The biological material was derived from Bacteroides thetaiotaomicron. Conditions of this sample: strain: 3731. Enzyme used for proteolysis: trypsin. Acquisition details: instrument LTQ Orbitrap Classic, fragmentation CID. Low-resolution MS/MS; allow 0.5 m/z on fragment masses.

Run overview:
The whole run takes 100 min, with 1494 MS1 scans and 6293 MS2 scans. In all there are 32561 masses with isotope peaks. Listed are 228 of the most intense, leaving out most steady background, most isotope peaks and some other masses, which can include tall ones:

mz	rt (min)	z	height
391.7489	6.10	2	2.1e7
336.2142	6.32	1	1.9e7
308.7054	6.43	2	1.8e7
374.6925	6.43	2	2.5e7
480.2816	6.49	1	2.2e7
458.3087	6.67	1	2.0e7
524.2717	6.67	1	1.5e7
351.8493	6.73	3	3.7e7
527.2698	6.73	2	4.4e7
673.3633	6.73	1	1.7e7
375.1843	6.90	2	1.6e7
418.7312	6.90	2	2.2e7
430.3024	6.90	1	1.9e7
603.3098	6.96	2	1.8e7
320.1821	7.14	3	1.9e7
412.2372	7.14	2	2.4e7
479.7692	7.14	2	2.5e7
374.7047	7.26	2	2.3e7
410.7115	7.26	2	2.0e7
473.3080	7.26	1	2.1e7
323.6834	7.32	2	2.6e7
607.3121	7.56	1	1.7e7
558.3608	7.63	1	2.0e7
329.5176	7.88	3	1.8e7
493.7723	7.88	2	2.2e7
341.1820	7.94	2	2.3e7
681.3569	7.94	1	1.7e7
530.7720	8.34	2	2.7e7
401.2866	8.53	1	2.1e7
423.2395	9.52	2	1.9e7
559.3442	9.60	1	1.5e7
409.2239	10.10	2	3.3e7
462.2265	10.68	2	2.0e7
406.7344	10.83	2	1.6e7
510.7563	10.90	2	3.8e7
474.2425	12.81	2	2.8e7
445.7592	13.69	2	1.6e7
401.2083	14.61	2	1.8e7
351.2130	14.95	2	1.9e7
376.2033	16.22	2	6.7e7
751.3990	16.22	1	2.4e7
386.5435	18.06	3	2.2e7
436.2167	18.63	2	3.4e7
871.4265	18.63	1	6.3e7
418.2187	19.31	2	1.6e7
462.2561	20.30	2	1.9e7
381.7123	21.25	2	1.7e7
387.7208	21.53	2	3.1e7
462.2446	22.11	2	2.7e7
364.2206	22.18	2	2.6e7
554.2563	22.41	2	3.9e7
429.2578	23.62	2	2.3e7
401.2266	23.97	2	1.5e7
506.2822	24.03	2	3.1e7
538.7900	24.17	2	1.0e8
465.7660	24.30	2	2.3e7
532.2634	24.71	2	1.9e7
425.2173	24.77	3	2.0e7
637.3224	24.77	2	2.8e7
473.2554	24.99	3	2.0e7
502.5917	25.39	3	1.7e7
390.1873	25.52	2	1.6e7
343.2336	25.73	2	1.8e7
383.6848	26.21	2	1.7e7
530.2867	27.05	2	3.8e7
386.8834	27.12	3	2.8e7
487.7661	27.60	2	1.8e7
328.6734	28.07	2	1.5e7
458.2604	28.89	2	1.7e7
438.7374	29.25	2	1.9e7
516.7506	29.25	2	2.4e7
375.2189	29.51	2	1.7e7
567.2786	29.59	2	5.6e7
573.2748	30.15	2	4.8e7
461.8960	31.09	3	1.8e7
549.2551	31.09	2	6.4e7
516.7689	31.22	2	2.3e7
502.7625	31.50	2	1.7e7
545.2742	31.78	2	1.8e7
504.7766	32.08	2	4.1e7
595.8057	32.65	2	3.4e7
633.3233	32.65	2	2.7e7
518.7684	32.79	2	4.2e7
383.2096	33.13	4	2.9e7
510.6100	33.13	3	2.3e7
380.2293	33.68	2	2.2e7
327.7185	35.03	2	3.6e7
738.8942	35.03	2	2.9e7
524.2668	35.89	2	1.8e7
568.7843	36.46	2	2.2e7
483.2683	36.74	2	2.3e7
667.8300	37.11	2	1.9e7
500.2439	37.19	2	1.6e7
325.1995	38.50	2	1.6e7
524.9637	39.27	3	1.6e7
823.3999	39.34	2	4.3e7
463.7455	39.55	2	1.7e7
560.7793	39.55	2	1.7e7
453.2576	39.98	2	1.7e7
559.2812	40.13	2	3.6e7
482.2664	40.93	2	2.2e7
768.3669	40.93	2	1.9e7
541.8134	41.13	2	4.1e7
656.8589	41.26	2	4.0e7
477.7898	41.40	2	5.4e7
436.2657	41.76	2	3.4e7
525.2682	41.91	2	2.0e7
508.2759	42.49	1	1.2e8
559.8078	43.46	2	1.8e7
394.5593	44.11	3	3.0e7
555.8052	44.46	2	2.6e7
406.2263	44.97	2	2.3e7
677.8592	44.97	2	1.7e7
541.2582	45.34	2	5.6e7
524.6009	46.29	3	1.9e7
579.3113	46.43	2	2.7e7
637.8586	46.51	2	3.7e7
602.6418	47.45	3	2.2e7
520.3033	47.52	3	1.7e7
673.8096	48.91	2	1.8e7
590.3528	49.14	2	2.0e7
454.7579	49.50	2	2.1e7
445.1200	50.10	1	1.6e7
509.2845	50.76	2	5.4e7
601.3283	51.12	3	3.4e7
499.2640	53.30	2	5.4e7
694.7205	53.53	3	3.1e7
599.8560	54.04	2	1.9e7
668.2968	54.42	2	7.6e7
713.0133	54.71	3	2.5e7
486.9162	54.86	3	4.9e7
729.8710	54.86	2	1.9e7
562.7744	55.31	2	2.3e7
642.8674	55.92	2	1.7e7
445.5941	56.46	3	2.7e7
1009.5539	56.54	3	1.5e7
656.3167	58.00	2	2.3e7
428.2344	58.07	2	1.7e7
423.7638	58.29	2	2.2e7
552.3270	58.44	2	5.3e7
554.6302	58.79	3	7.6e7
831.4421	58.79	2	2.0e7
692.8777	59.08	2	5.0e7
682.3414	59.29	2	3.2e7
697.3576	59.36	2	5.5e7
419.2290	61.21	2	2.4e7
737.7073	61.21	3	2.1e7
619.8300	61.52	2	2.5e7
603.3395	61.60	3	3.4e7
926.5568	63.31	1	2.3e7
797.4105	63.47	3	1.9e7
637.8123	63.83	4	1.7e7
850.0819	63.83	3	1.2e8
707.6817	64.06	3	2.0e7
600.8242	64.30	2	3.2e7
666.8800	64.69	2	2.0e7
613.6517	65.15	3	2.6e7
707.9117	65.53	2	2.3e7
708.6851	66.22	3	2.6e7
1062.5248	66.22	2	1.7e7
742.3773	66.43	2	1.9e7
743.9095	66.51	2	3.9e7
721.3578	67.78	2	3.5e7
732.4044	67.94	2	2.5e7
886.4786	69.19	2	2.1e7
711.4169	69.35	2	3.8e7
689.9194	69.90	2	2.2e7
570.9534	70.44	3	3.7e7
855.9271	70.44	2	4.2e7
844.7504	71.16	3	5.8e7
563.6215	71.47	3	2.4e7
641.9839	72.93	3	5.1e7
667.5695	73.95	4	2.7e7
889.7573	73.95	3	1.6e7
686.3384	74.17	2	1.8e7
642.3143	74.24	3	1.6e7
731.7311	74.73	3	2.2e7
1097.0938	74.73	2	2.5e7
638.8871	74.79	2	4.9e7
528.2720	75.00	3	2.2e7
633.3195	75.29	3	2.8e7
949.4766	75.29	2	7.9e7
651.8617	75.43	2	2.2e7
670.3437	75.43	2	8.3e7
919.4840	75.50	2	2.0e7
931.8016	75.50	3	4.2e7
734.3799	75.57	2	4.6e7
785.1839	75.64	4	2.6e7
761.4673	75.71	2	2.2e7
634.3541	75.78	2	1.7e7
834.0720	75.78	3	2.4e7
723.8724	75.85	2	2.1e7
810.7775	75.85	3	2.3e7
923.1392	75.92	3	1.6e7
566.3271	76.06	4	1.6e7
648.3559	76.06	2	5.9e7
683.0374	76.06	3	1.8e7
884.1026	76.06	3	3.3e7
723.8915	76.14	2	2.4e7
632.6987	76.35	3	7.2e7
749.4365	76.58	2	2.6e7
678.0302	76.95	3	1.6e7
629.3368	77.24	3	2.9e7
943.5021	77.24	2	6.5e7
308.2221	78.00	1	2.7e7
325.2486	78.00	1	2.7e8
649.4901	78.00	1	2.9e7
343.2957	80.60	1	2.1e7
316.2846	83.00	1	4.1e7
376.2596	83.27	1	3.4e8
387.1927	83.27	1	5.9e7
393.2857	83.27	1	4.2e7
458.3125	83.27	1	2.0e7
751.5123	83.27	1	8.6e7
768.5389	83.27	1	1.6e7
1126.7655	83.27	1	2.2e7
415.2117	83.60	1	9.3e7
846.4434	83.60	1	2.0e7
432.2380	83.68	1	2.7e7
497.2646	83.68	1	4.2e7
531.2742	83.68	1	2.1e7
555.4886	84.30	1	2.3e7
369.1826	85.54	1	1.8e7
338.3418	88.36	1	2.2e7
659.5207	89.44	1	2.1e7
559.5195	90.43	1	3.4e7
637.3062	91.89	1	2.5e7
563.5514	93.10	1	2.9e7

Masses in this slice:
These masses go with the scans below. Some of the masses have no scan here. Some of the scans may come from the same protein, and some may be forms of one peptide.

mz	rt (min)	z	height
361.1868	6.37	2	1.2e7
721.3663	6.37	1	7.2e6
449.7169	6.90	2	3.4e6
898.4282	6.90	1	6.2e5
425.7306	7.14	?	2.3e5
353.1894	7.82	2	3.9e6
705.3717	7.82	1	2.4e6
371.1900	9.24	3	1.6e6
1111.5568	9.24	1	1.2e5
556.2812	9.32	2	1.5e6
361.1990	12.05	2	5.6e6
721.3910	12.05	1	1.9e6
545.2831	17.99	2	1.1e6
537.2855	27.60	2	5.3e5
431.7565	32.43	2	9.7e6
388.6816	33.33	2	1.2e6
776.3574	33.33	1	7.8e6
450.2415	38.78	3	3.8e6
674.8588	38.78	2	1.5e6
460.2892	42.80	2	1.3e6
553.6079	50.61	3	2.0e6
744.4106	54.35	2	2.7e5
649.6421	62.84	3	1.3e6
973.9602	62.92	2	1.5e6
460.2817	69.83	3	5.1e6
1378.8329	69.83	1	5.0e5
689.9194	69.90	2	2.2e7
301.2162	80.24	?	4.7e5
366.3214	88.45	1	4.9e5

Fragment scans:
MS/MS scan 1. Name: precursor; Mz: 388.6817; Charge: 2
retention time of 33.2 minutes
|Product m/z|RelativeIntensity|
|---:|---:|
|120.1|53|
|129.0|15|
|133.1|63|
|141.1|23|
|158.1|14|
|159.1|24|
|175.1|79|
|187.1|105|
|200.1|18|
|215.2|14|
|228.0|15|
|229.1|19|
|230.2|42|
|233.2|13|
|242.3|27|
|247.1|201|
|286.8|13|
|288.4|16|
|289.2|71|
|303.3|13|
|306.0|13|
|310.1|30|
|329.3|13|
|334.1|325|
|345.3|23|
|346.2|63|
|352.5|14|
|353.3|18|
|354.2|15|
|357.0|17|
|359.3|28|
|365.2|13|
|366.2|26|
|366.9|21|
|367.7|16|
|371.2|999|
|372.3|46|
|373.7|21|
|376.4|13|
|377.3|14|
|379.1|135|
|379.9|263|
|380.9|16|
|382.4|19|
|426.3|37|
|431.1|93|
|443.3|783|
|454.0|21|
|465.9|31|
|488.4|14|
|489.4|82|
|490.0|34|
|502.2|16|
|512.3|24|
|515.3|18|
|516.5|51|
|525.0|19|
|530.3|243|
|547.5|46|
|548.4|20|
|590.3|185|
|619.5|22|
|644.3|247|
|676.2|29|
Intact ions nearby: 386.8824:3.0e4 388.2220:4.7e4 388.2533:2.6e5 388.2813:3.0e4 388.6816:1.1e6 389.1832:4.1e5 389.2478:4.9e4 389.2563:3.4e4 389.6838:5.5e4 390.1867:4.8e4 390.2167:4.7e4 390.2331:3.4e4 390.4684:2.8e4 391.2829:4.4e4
Hits: {"GEFPVNN": 0.99}
Peak labels: 133.1: y1+, 247.1: y2+, 346.2: y3+, 443.3: y4+, 590.3: y5+, 187.1: b2+, 334.1: b3+, 431.1: b4+, 530.3: b5+, 644.3: b6+, 230.2: y2-NH3+, 426.3: y4-NH3+, 512.3: b5-H2O+, 159.1: a2+, 379.9: precursor-H2O++, 120.1: immonium F

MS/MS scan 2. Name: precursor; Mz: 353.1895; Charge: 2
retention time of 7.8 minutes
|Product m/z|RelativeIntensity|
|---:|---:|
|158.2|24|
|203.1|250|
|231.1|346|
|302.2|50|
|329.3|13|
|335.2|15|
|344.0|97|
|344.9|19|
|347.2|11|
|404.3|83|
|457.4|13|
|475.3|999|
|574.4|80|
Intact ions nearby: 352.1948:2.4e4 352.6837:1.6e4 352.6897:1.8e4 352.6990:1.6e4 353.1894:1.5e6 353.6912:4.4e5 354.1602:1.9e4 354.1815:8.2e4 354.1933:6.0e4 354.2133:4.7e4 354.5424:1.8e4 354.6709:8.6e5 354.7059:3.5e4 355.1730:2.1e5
Hits: {"MVAGTAR": 0.99}
Peak labels: 347.2: y3+, 404.3: y4+, 475.3: y5+, 574.4: y6+, 231.1: b2+, 302.2: b3+, 158.2: y1-NH3+, 203.1: a2+, 344.0: precursor-H2O++

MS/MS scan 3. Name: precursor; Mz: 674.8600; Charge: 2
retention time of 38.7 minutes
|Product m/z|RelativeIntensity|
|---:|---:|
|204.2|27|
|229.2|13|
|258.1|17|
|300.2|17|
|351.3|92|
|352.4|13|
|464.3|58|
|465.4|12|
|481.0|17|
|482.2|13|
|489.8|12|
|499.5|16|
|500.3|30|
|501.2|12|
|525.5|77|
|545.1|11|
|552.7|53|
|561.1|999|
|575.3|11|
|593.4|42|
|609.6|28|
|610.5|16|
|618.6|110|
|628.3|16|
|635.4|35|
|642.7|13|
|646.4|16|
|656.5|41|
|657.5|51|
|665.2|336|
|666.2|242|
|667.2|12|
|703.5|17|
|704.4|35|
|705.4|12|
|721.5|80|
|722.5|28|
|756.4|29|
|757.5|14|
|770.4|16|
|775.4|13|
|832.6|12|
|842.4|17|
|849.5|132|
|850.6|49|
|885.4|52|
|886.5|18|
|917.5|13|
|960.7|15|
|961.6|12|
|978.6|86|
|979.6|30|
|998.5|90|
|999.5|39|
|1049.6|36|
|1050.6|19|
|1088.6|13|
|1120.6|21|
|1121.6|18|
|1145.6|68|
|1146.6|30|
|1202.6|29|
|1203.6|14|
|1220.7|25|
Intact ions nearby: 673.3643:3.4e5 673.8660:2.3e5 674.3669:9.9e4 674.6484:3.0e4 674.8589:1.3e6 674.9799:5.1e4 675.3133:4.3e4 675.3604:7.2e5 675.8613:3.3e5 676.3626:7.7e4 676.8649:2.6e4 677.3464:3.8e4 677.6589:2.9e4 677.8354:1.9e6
Hits: {"LDAAEKQEIFGK": 0.99}
Peak labels: 204.2: y2+, 351.3: y3+, 464.3: y4+, 593.4: y5+, 721.5: y6+, 849.5: y7+, 978.6: y8+, 1049.6: y9+, 525.5: y9++, 1120.6: y10+, 561.1: y10++, 618.6: y11++, 500.3: b5+, 756.4: b7+, 885.4: b8+, 998.5: b9+, 1145.6: b10+, 1202.6: b11+, 704.4: y6-NH3+, 352.4: y3+ M+1, 465.4: y4+ M+1, 501.2: b5+ M+1, 705.4: y6-NH3+ M+1, 722.5: y6+ M+1, 757.5: b7+ M+1, 850.6: y7+ M+1, 886.5: b8+ M+1, 979.6: y8+ M+1, 999.5: b9+ M+1, 1050.6: y9+ M+1, 1121.6: y10+ M+1, 1146.6: b10+ M+1, 1203.6: b11+ M+1

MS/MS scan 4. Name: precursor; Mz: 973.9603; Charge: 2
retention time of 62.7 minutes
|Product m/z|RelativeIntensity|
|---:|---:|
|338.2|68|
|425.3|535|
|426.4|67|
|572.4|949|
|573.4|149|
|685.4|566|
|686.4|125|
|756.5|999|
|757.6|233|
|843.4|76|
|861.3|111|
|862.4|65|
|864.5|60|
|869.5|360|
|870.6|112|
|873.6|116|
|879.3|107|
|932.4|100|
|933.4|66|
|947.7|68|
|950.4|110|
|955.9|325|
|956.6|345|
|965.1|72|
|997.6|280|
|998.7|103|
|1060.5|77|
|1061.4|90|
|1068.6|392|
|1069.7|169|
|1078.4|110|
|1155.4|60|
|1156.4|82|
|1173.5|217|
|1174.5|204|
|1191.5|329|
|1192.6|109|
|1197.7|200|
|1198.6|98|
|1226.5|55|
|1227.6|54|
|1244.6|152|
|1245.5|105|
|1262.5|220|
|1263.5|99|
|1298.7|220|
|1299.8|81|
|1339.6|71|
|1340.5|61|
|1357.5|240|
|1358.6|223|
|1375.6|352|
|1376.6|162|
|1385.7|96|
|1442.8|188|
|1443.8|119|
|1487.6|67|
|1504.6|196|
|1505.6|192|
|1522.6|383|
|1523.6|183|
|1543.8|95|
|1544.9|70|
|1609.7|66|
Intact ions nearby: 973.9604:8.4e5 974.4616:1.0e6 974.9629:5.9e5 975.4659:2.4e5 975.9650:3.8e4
Hits: {"SNSDTGSTEAQIALFSYR": 0.99}
Peak labels: 338.2: y2+, 425.3: y3+, 572.4: y4+, 685.4: y5+, 756.5: y6+, 869.5: y7+, 997.6: y8+, 1068.6: y9+, 1197.7: y10+, 1298.7: y11+, 1385.7: y12+, 1442.8: y13+, 1543.8: y14+, 873.6: y16++, 879.3: b9+, 950.4: b10+, 1078.4: b11+, 1191.5: b12+, 1262.5: b13+, 1375.6: b14+, 1609.7: b16+, 864.5: y16-H2O++, 861.3: b9-H2O+, 932.4: b10-H2O+, 1060.5: b11-H2O+, 1061.4: b11-NH3+, 1173.5: b12-H2O+, 1244.6: b13-H2O+, 965.1: precursor-H2O++, 426.4: y3+ M+1, 573.4: y4+ M+1, 686.4: y5+ M+1, 757.6: y6+ M+1, 870.6: y7+ M+1, 998.7: y8+ M+1, 1069.7: y9+ M+1, 1192.6: b12+ M+1, 1198.6: y10+ M+1, 1245.5: b13-H2O+ M+1, 1263.5: b13+ M+1, 1299.8: y11+ M+1, 1376.6: b14+ M+1, 1443.8: y13+ M+1, 1544.9: y14+ M+1

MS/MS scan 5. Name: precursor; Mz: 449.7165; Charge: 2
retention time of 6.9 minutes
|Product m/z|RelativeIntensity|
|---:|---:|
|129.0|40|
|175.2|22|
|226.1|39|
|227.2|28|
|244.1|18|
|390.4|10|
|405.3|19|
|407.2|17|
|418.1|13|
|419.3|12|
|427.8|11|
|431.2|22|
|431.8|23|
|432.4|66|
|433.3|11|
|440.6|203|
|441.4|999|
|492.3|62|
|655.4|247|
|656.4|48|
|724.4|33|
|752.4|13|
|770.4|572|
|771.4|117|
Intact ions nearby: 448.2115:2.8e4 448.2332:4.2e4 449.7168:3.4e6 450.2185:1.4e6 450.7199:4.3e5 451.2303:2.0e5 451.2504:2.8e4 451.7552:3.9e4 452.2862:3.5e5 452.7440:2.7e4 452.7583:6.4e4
Hits: {"KDYSTER": 0.99}
Peak labels: 175.2: y1+, 405.3: y3+, 492.3: y4+, 655.4: y5+, 770.4: y6+, 244.1: b2+, 724.4: b6+, 752.4: y6-H2O+, 226.1: b2-H2O+, 440.6: precursor-H2O++, 656.4: y5+ M+1, 771.4: y6+ M+1

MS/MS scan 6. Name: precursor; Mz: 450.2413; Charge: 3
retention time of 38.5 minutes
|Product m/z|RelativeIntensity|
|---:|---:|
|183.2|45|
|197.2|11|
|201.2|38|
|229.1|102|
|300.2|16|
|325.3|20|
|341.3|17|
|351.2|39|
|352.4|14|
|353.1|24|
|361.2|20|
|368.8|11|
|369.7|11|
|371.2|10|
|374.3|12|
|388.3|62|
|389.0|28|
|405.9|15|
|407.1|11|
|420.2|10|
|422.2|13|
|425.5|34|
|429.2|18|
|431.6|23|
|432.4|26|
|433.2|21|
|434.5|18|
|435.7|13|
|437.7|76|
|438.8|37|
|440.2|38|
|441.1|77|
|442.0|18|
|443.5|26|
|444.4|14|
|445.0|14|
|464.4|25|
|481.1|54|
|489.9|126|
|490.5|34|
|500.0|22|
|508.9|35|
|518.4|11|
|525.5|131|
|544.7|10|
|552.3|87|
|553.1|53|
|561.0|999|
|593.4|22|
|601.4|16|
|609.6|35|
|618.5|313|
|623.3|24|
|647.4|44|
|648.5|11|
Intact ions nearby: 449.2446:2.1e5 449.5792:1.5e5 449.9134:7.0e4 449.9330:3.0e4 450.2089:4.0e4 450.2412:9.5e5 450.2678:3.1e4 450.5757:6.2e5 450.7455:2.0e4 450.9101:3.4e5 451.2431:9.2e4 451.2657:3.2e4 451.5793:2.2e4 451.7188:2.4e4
Same neutral mass as scan 3, in a different charge state and at about the same time. The peaks in common include scan 3's y3+, y4+, y5+, y9++, y10++ and y11++.
Hits: {"LDAAEKQEIFGK": 0.99}
Peak labels: 351.2: y3+, 464.4: y4+, 593.4: y5+, 425.5: y7++, 489.9: y8++, 525.5: y9++, 561.0: y10++, 618.5: y11++, 229.1: b2+, 443.5: b8++, 201.2: a2+

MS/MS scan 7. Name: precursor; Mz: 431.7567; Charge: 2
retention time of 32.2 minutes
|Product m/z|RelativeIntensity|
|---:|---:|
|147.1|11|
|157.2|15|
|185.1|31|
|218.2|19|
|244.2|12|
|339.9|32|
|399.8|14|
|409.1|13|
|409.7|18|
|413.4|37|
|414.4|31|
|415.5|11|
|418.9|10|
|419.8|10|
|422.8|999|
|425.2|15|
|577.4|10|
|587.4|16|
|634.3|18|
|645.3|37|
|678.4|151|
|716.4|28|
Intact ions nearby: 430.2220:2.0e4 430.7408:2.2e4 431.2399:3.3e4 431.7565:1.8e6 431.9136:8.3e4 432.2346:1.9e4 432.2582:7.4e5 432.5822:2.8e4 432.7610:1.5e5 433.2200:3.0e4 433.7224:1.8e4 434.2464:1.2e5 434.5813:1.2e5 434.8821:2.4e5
Hits: {"ALTM(ox)LVAK": 0.70}
Peak labels: 147.1: y1+, 218.2: y2+, 678.4: y6+, 339.9: y6++, 185.1: b2+, 645.3: b6+, 716.4: b7+, 413.4: y4-NH3+, 422.8: precursor-H2O++

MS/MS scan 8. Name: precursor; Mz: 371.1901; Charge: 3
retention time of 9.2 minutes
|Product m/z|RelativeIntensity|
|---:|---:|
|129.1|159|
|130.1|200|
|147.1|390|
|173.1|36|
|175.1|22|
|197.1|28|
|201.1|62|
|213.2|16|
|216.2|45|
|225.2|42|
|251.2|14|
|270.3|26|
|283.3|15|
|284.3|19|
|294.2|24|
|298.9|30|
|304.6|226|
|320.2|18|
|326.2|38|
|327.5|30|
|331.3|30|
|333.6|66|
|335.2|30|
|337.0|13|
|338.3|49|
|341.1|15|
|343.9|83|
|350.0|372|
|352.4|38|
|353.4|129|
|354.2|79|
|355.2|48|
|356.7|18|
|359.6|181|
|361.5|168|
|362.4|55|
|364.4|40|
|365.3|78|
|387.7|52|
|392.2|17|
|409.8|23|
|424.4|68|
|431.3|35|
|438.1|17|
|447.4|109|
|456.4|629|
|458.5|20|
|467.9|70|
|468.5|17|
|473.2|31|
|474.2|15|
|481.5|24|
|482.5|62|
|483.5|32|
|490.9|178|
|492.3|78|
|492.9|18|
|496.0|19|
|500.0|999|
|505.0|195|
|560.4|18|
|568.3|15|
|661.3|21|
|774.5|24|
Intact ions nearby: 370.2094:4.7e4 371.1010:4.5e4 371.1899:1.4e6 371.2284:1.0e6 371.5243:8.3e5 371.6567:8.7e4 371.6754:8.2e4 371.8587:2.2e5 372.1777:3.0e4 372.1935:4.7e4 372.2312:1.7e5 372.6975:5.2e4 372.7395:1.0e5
Hits: {"ISHLTEHM(ox)K": 0.99}
Peak labels: 147.1: y1+, 294.2: y2+, 431.3: y3+, 661.3: y5+, 331.3: y5++, 774.5: y6+, 387.7: y6++, 456.4: y7++, 304.6: y7+++, 500.0: y8++, 201.1: b2+, 338.3: b3+, 409.8: b7++, 129.1: y1-H2O+, 130.1: y1-NH3+, 447.4: y7-H2O++, 490.9: y8-H2O++, 173.1: a2+

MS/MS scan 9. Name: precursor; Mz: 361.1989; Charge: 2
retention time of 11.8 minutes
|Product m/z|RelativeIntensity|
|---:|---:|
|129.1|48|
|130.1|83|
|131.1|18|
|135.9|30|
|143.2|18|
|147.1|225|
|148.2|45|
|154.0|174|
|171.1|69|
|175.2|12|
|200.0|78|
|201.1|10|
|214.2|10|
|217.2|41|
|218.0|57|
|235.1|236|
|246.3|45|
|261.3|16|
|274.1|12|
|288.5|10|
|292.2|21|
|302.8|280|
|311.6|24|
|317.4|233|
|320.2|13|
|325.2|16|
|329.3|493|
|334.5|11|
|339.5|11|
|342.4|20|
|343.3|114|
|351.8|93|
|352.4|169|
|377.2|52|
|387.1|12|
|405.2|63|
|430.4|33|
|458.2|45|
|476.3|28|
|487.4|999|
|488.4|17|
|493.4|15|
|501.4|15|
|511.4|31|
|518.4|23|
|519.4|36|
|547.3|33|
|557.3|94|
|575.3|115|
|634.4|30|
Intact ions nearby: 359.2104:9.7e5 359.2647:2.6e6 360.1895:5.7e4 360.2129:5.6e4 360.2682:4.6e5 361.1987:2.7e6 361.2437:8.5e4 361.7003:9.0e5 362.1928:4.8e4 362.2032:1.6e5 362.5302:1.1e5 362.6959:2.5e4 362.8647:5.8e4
Hits: {"SM(ox)GIAVK": 0.99}
Peak labels: 147.1: y1+, 246.3: y2+, 430.4: y4+, 487.4: y5+, 634.4: y6+, 235.1: b2+, 292.2: b3+, 405.2: b4+, 476.3: b5+, 575.3: b6+, 129.1: y1-H2O+, 130.1: y1-NH3+, 217.2: b2-H2O+, 458.2: b5-H2O+, 557.3: b6-H2O+, 377.2: a4+, 547.3: a6+, 352.4: precursor-H2O++, 488.4: y5+ M+1

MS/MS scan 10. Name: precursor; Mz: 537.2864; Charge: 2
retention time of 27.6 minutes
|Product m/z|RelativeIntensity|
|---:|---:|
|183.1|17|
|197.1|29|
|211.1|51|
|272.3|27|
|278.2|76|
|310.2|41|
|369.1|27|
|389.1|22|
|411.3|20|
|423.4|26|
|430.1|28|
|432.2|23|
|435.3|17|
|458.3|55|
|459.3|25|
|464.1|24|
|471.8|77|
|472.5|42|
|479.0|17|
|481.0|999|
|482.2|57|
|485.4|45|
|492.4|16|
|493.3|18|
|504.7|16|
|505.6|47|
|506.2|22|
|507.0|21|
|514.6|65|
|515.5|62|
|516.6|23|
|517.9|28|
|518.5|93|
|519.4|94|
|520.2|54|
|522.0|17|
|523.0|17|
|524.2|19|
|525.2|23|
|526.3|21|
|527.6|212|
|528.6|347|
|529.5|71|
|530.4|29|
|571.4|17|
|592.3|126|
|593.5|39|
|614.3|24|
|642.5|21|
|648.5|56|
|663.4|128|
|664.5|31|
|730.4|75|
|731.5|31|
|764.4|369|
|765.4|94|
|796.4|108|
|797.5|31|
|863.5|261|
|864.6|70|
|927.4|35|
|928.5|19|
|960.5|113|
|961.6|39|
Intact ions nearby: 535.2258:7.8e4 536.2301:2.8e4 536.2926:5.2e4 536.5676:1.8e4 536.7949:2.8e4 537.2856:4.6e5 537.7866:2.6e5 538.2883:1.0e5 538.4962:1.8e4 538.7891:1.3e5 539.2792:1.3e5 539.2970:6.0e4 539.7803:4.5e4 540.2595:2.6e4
Hits: {"IPVTAGQEMK": 0.99}
Peak labels: 278.2: y2+, 592.3: y5+, 663.4: y6+, 764.4: y7+, 863.5: y8+, 960.5: y9+, 481.0: y9++, 211.1: b2+, 310.2: b3+, 411.3: b4+, 796.4: b8+, 927.4: b9+, 528.6: precursor-H2O++, 593.5: y5+ M+1, 664.5: y6+ M+1, 765.4: y7+ M+1, 797.5: b8+ M+1, 864.6: y8+ M+1, 928.5: b9+ M+1, 961.6: y9+ M+1

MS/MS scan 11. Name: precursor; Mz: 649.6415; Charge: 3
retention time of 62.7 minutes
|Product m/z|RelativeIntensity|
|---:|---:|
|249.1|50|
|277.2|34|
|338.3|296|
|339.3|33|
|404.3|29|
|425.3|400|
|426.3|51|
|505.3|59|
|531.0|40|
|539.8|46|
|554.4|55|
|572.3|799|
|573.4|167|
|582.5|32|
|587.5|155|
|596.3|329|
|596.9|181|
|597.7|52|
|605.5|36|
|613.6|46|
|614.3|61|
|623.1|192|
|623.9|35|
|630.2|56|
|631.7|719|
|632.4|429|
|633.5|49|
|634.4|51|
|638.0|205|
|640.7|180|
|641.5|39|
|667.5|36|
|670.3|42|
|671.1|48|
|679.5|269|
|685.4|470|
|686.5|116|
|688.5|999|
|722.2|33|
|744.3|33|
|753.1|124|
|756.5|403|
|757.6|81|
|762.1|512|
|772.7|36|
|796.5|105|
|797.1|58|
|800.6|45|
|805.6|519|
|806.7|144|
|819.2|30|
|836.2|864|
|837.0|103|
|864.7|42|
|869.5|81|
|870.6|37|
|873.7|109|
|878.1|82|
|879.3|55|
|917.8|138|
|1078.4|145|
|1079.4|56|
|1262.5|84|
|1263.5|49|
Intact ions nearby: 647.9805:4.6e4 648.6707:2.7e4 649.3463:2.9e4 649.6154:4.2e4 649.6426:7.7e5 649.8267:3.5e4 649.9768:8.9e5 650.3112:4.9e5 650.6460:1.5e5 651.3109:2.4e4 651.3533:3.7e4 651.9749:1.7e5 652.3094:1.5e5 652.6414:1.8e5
The same neutral mass as scan 4, at another charge and at about the same time. Recurring here: scan 4's b13+, y2+, y3+, y4+, y5+, y6+, y7+ and y16++.
Hits: {"SNSDTGSTEAQIALFSYR": 0.99}
Peak labels: 338.3: y2+, 425.3: y3+, 572.3: y4+, 685.4: y5+, 756.5: y6+, 869.5: y7+, 722.2: y13++, 772.7: y14++, 873.7: y16++, 404.3: b4+, 505.3: b5+, 1078.4: b11+, 539.8: b11++, 596.3: b12++, 1262.5: b13+, 631.7: b13++, 688.5: b14++, 762.1: b15++, 805.6: b16++, 554.4: y4-H2O+, 667.5: y5-H2O+, 531.0: b11-H2O++, 587.5: b12-H2O++, 623.1: b13-H2O++, 679.5: b14-H2O++, 753.1: b15-H2O++, 796.5: b16-H2O++, 878.1: b17-H2O++, 426.3: y3+ M+1, 573.4: y4+ M+1, 686.5: y5+ M+1, 757.6: y6+ M+1, 870.6: y7+ M+1, 1079.4: b11+ M+1, 1263.5: b13+ M+1

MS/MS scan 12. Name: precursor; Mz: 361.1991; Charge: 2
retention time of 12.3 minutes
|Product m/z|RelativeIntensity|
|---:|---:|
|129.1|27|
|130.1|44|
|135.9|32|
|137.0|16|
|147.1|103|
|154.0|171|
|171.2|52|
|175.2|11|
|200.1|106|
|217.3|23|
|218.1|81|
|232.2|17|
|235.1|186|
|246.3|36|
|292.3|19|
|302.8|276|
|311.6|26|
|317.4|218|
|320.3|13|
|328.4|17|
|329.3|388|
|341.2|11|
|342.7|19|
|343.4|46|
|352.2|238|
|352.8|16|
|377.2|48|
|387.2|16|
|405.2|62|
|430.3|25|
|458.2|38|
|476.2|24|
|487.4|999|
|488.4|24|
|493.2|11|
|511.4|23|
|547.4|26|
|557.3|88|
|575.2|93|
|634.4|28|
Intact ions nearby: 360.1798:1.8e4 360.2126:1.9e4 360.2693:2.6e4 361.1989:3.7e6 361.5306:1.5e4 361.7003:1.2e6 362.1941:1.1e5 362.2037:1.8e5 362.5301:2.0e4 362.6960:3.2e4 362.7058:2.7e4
The same precursor as scan 9. The peaks in common include that scan's b4+, b5+, b6+, y1+, y2+, y4+, y5+ and y6+.
Hits: {"SM(ox)GIAVK": 0.99}
Peak labels: 147.1: y1+, 246.3: y2+, 430.3: y4+, 487.4: y5+, 634.4: y6+, 235.1: b2+, 405.2: b4+, 476.2: b5+, 575.2: b6+, 129.1: y1-H2O+, 130.1: y1-NH3+, 218.1: b2-NH3+, 387.2: b4-H2O+, 458.2: b5-H2O+, 557.3: b6-H2O+, 547.4: a6+, 317.4: y3+ or y6++, 352.2: precursor-H2O++, 488.4: y5+ M+1

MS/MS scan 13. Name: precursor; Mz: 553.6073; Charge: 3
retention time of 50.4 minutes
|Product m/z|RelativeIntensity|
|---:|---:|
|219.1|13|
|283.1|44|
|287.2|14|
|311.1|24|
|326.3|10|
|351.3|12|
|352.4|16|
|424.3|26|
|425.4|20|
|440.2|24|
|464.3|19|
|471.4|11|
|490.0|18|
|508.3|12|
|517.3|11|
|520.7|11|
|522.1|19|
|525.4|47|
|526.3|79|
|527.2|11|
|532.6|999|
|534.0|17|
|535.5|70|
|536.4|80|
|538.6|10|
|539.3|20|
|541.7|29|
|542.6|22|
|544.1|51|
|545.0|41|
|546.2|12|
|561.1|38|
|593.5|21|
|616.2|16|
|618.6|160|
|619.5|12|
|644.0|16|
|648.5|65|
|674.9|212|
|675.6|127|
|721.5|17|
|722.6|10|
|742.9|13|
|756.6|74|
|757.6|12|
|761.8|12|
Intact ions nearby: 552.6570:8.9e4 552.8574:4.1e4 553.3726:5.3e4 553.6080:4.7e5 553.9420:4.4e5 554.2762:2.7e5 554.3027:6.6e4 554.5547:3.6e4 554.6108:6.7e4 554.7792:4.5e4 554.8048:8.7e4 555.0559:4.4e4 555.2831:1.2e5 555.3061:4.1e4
Against scan 3, the neutral mass is about 310.09 Da heavier. Recurring here: that scan's y5+, y10++ and y11++.
Hits: {"M(ox)YLDAAEKQEIFGK": 0.99}
Peak labels: 593.5: y5+, 561.1: y10++, 618.6: y11++, 674.9: y12++, 756.6: y13++, 311.1: b2+, 424.3: b3+, 539.3: b4+, 283.1: a2+

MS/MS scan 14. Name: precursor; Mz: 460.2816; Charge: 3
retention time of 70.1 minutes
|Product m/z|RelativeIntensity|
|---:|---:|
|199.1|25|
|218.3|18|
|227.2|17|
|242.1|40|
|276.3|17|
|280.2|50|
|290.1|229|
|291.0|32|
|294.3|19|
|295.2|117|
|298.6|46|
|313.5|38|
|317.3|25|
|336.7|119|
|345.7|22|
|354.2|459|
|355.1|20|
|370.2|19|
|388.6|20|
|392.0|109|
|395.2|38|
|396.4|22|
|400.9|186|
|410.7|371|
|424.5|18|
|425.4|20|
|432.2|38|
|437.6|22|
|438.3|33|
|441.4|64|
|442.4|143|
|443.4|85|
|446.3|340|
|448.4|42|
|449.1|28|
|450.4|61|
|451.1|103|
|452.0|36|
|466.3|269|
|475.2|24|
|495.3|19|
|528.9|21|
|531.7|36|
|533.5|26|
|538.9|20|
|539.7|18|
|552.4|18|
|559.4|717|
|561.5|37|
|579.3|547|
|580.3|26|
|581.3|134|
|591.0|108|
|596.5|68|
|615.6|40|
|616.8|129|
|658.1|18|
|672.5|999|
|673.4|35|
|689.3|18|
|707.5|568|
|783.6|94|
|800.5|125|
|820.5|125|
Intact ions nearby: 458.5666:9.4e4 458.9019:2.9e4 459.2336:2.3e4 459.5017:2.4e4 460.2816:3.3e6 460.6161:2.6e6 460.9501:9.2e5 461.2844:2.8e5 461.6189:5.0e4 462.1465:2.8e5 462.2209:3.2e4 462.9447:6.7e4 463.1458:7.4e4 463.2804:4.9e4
Hits: {"TPPVAIQLLEVAK": 0.99}
Peak labels: 317.3: y3+, 446.3: y4+, 559.4: y5+, 280.2: y5++, 672.5: y6+, 336.7: y6++, 800.5: y7+, 400.9: y7++, 591.0: y11++, 199.1: b2+, 395.2: b4+, 466.3: b5+, 579.3: b6+, 290.1: b6++, 707.5: b7+, 354.2: b7++, 820.5: b8+, 410.7: b8++, 581.3: b11++, 616.8: b12++, 392.0: y7-H2O++, 438.3: a5+, 580.3: b6+ M+1, 673.4: y6+ M+1

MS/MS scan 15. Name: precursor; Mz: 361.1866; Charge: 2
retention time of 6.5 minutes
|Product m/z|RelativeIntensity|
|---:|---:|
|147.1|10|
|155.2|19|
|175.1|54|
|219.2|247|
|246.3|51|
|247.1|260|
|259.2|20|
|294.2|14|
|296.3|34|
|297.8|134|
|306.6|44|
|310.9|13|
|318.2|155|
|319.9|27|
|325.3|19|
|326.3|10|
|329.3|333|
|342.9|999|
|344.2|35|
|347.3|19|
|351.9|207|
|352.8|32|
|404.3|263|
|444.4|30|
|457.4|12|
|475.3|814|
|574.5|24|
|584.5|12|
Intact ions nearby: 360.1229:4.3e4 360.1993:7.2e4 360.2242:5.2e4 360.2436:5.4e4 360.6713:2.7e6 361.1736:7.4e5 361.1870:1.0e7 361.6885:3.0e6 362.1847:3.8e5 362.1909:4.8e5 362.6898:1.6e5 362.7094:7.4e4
Relative to scan 2, the neutral mass is about 15.99 Da heavier. Shared peaks include that scan's y4+, y5+ and y6+. Moved by the same mass: that scan's b2+ to 247.1, b3+ to 318.2.
Hits: {"M(ox)VAGTAR": 0.99}
Peak labels: 175.1: y1+, 246.3: y2+, 404.3: y4+, 475.3: y5+, 574.5: y6+, 247.1: b2+, 318.2: b3+, 329.3: y3-H2O+, 219.2: a2+, 351.9: precursor-H2O++

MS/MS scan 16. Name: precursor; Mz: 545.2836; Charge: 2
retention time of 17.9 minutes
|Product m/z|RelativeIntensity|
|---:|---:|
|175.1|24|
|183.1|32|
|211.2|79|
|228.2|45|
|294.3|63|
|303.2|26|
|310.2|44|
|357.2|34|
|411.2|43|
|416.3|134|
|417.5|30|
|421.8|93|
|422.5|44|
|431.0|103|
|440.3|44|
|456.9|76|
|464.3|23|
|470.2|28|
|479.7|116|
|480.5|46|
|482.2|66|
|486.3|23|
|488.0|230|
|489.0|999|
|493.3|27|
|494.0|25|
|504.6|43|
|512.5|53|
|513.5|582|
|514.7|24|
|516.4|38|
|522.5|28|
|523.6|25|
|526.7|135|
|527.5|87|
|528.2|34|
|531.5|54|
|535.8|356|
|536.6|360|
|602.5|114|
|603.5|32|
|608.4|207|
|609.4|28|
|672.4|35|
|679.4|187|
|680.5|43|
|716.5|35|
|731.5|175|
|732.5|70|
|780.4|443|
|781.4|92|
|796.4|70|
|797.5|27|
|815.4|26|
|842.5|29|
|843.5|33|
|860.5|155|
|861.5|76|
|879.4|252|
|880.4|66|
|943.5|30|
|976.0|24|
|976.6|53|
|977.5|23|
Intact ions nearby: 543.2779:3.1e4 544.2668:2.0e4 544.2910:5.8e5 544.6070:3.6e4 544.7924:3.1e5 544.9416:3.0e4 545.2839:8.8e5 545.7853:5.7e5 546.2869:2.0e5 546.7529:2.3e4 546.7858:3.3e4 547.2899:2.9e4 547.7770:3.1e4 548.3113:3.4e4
Against scan 10, this peptide measures about 15.99 Da heavier. The peaks in common include scan 10's b2+, b3+, b4+ and b8+. Shifted by that mass: that scan's b9+ to 943.5, y2+ to 294.3, y5+ to 608.4, y6+ to 679.4, y7+ to 780.4.
Hits: {"IPVTAGQEM(ox)K": 0.99}
Peak labels: 294.3: y2+, 608.4: y5+, 679.4: y6+, 780.4: y7+, 879.4: y8+, 440.3: y8++, 976.6: y9+, 489.0: y9++, 211.2: b2+, 310.2: b3+, 411.2: b4+, 796.4: b8+, 943.5: b9+, 464.3: b5-H2O+, 183.1: a2+, 536.6: precursor-H2O++, 609.4: y5+ M+1, 680.5: y6+ M+1, 781.4: y7+ M+1, 797.5: b8+ M+1, 880.4: y8+ M+1, 977.5: y9+ M+1

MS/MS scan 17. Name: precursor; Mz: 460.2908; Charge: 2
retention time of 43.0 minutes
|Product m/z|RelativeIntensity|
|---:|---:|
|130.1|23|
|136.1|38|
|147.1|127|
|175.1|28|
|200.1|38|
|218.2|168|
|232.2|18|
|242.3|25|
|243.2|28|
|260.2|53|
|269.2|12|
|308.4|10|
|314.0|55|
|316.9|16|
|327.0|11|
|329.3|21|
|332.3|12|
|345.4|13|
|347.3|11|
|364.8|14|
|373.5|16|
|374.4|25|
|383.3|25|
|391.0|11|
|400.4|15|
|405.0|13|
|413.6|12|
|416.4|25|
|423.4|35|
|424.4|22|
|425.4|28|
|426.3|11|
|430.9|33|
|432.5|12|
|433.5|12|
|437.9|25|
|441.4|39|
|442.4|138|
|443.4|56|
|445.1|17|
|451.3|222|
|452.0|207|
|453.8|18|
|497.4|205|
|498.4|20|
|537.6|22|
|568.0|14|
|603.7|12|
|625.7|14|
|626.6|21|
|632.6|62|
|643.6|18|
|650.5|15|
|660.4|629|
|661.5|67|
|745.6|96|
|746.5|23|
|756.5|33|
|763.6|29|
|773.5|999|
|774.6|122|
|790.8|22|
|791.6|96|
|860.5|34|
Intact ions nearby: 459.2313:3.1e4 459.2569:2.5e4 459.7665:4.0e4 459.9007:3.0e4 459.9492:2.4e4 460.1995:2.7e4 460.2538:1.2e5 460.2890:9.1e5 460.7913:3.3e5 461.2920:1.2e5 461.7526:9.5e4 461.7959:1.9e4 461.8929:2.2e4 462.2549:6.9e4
Hits: {"RLLNYLK": 0.99}
Peak labels: 147.1: y1+, 260.2: y2+, 763.6: y6+, 383.3: b3+, 497.4: b4+, 660.4: b5+, 773.5: b6+, 130.1: y1-NH3+, 243.2: y2-NH3+, 756.5: b6-NH3+, 745.6: a6+ or y6-H2O+, 451.3: precursor-H2O++, 136.1: immonium Y, 498.4: b4+ M+1, 661.5: b5+ M+1, 774.6: b6+ M+1

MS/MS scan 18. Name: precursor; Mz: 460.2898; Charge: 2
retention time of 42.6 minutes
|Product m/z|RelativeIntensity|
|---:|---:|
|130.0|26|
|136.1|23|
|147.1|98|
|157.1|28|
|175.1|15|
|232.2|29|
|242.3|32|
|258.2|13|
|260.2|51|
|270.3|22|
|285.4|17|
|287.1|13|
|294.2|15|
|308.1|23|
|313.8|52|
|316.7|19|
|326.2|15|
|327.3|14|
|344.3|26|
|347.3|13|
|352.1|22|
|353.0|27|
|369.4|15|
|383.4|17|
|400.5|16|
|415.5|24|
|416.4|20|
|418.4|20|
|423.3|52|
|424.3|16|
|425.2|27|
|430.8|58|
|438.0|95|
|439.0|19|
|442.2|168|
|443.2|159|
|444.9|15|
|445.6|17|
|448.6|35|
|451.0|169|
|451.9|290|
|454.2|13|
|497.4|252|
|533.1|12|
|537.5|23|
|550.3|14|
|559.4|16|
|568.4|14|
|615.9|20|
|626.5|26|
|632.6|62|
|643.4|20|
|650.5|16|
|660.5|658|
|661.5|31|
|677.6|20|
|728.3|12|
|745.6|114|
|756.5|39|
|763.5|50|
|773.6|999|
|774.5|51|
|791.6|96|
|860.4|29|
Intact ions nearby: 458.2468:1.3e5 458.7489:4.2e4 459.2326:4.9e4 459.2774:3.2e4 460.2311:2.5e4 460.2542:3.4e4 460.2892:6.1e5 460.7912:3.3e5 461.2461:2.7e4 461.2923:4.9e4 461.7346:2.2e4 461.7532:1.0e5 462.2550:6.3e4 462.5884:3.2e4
Same precursor as scan 17 and at about the same time. Recurring here: that scan's b4+, b5+, b6+, y1+, y2+ and y6+.
Hits: {"RLLNYLK": 0.99}
Peak labels: 147.1: y1+, 260.2: y2+, 423.3: y3+, 763.5: y6+, 270.3: b2+, 497.4: b4+, 660.5: b5+, 773.6: b6+, 756.5: b6-NH3+, 745.6: a6+ or y6-H2O+, 451.0: precursor-H2O++, 136.1: immonium Y, 424.3: y3+ M+1, 661.5: b5+ M+1, 774.5: b6+ M+1

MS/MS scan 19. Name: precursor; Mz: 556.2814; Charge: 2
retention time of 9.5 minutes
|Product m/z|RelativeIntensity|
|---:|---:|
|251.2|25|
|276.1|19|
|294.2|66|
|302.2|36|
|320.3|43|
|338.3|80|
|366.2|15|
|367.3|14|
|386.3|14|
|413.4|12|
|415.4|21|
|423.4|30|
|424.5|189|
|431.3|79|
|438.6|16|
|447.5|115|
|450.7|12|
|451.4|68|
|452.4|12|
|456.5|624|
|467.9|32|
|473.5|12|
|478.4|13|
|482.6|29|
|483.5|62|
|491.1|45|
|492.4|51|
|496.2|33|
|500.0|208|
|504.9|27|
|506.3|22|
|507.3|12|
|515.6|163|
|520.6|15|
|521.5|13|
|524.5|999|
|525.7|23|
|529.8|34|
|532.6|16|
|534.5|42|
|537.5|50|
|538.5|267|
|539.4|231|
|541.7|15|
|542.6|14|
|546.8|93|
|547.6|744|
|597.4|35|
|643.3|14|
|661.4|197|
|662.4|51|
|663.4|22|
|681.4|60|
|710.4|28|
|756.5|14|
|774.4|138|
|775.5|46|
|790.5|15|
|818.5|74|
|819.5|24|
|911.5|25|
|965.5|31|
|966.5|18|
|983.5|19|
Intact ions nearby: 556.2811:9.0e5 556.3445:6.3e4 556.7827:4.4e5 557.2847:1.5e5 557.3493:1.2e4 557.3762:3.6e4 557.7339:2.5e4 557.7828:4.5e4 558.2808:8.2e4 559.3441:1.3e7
Same neutral mass as scan 8, at another charge and at about the same time. Recurring here: that scan's b3+, y2+, y3+, y5+, y6+, y7++ and y8++.
Hits: {"ISHLTEHM(ox)K": 0.99}
Peak labels: 294.2: y2+, 431.3: y3+, 661.4: y5+, 774.4: y6+, 911.5: y7+, 456.5: y7++, 500.0: y8++, 338.3: b3+, 451.4: b4+, 681.4: b6+, 818.5: b7+, 965.5: b8+, 447.5: y7-H2O++, 320.3: b3-H2O+, 534.5: b5-H2O+, 423.4: a4+, 547.6: precursor-H2O++, 452.4: b4+ M+1, 662.4: y5+ M+1, 775.5: y6+ M+1, 819.5: b7+ M+1, 966.5: b8+ M+1

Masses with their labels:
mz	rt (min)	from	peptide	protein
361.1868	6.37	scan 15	M(ox)VAGTAR	rplK
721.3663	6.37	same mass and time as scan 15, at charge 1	M(ox)VAGTAR	rplK
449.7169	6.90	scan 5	KDYSTER	rpsO
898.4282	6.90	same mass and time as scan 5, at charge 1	KDYSTER	rpsO
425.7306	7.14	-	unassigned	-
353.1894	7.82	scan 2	MVAGTAR	rplK
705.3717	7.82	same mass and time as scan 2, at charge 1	MVAGTAR	rplK
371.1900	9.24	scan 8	ISHLTEHM(ox)K	rpsO
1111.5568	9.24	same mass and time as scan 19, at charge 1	ISHLTEHM(ox)K	rpsO
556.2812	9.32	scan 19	ISHLTEHM(ox)K	rpsO
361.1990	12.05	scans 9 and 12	SM(ox)GIAVK	rplK
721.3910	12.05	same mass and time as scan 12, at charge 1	SM(ox)GIAVK	rplK
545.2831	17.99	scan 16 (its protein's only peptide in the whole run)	IPVTAGQEM(ox)K	Biotin carboxyl carrier protein (A0A139K8B4) (rests on one peptide)
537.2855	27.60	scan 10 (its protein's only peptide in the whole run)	IPVTAGQEMK	Biotin carboxyl carrier protein (A0A139K8B4) (rests on one peptide)
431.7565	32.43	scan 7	ALTM(ox)LVAK (uncertain)	rpsO, if the peptide is right
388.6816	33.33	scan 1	GEFPVNN	rplK
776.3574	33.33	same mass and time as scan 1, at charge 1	GEFPVNN	rplK
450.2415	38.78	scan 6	LDAAEKQEIFGK	rpsO
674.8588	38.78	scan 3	LDAAEKQEIFGK	rpsO
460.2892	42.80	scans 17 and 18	RLLNYLK	rpsO
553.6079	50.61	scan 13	M(ox)YLDAAEKQEIFGK	rpsO
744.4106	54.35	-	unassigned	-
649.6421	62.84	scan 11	SNSDTGSTEAQIALFSYR	rpsO
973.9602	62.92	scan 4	SNSDTGSTEAQIALFSYR	rpsO
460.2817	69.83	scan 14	TPPVAIQLLEVAK	rplK
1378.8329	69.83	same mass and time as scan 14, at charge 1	TPPVAIQLLEVAK	rplK
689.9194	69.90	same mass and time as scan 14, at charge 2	TPPVAIQLLEVAK	rplK
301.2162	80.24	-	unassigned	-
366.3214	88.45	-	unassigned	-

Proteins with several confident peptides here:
- Scans 1, 2, 9, 12, 14 and 15: 4 peptides of Large ribosomal subunit protein uL11 (rplK, Q8A465). These scans cover residues 72-84 and 127-147 of its 147 residues.
- Scans 3, 4, 5, 6, 8, 11, 13, 17, 18 and 19: 6 peptides of Small ribosomal subunit protein uS15 (rpsO, Q8A418). These scans cover residues 1-14, 18-44, 48-54 and 65-71 of its 89 residues. Scan 7 may belong here too.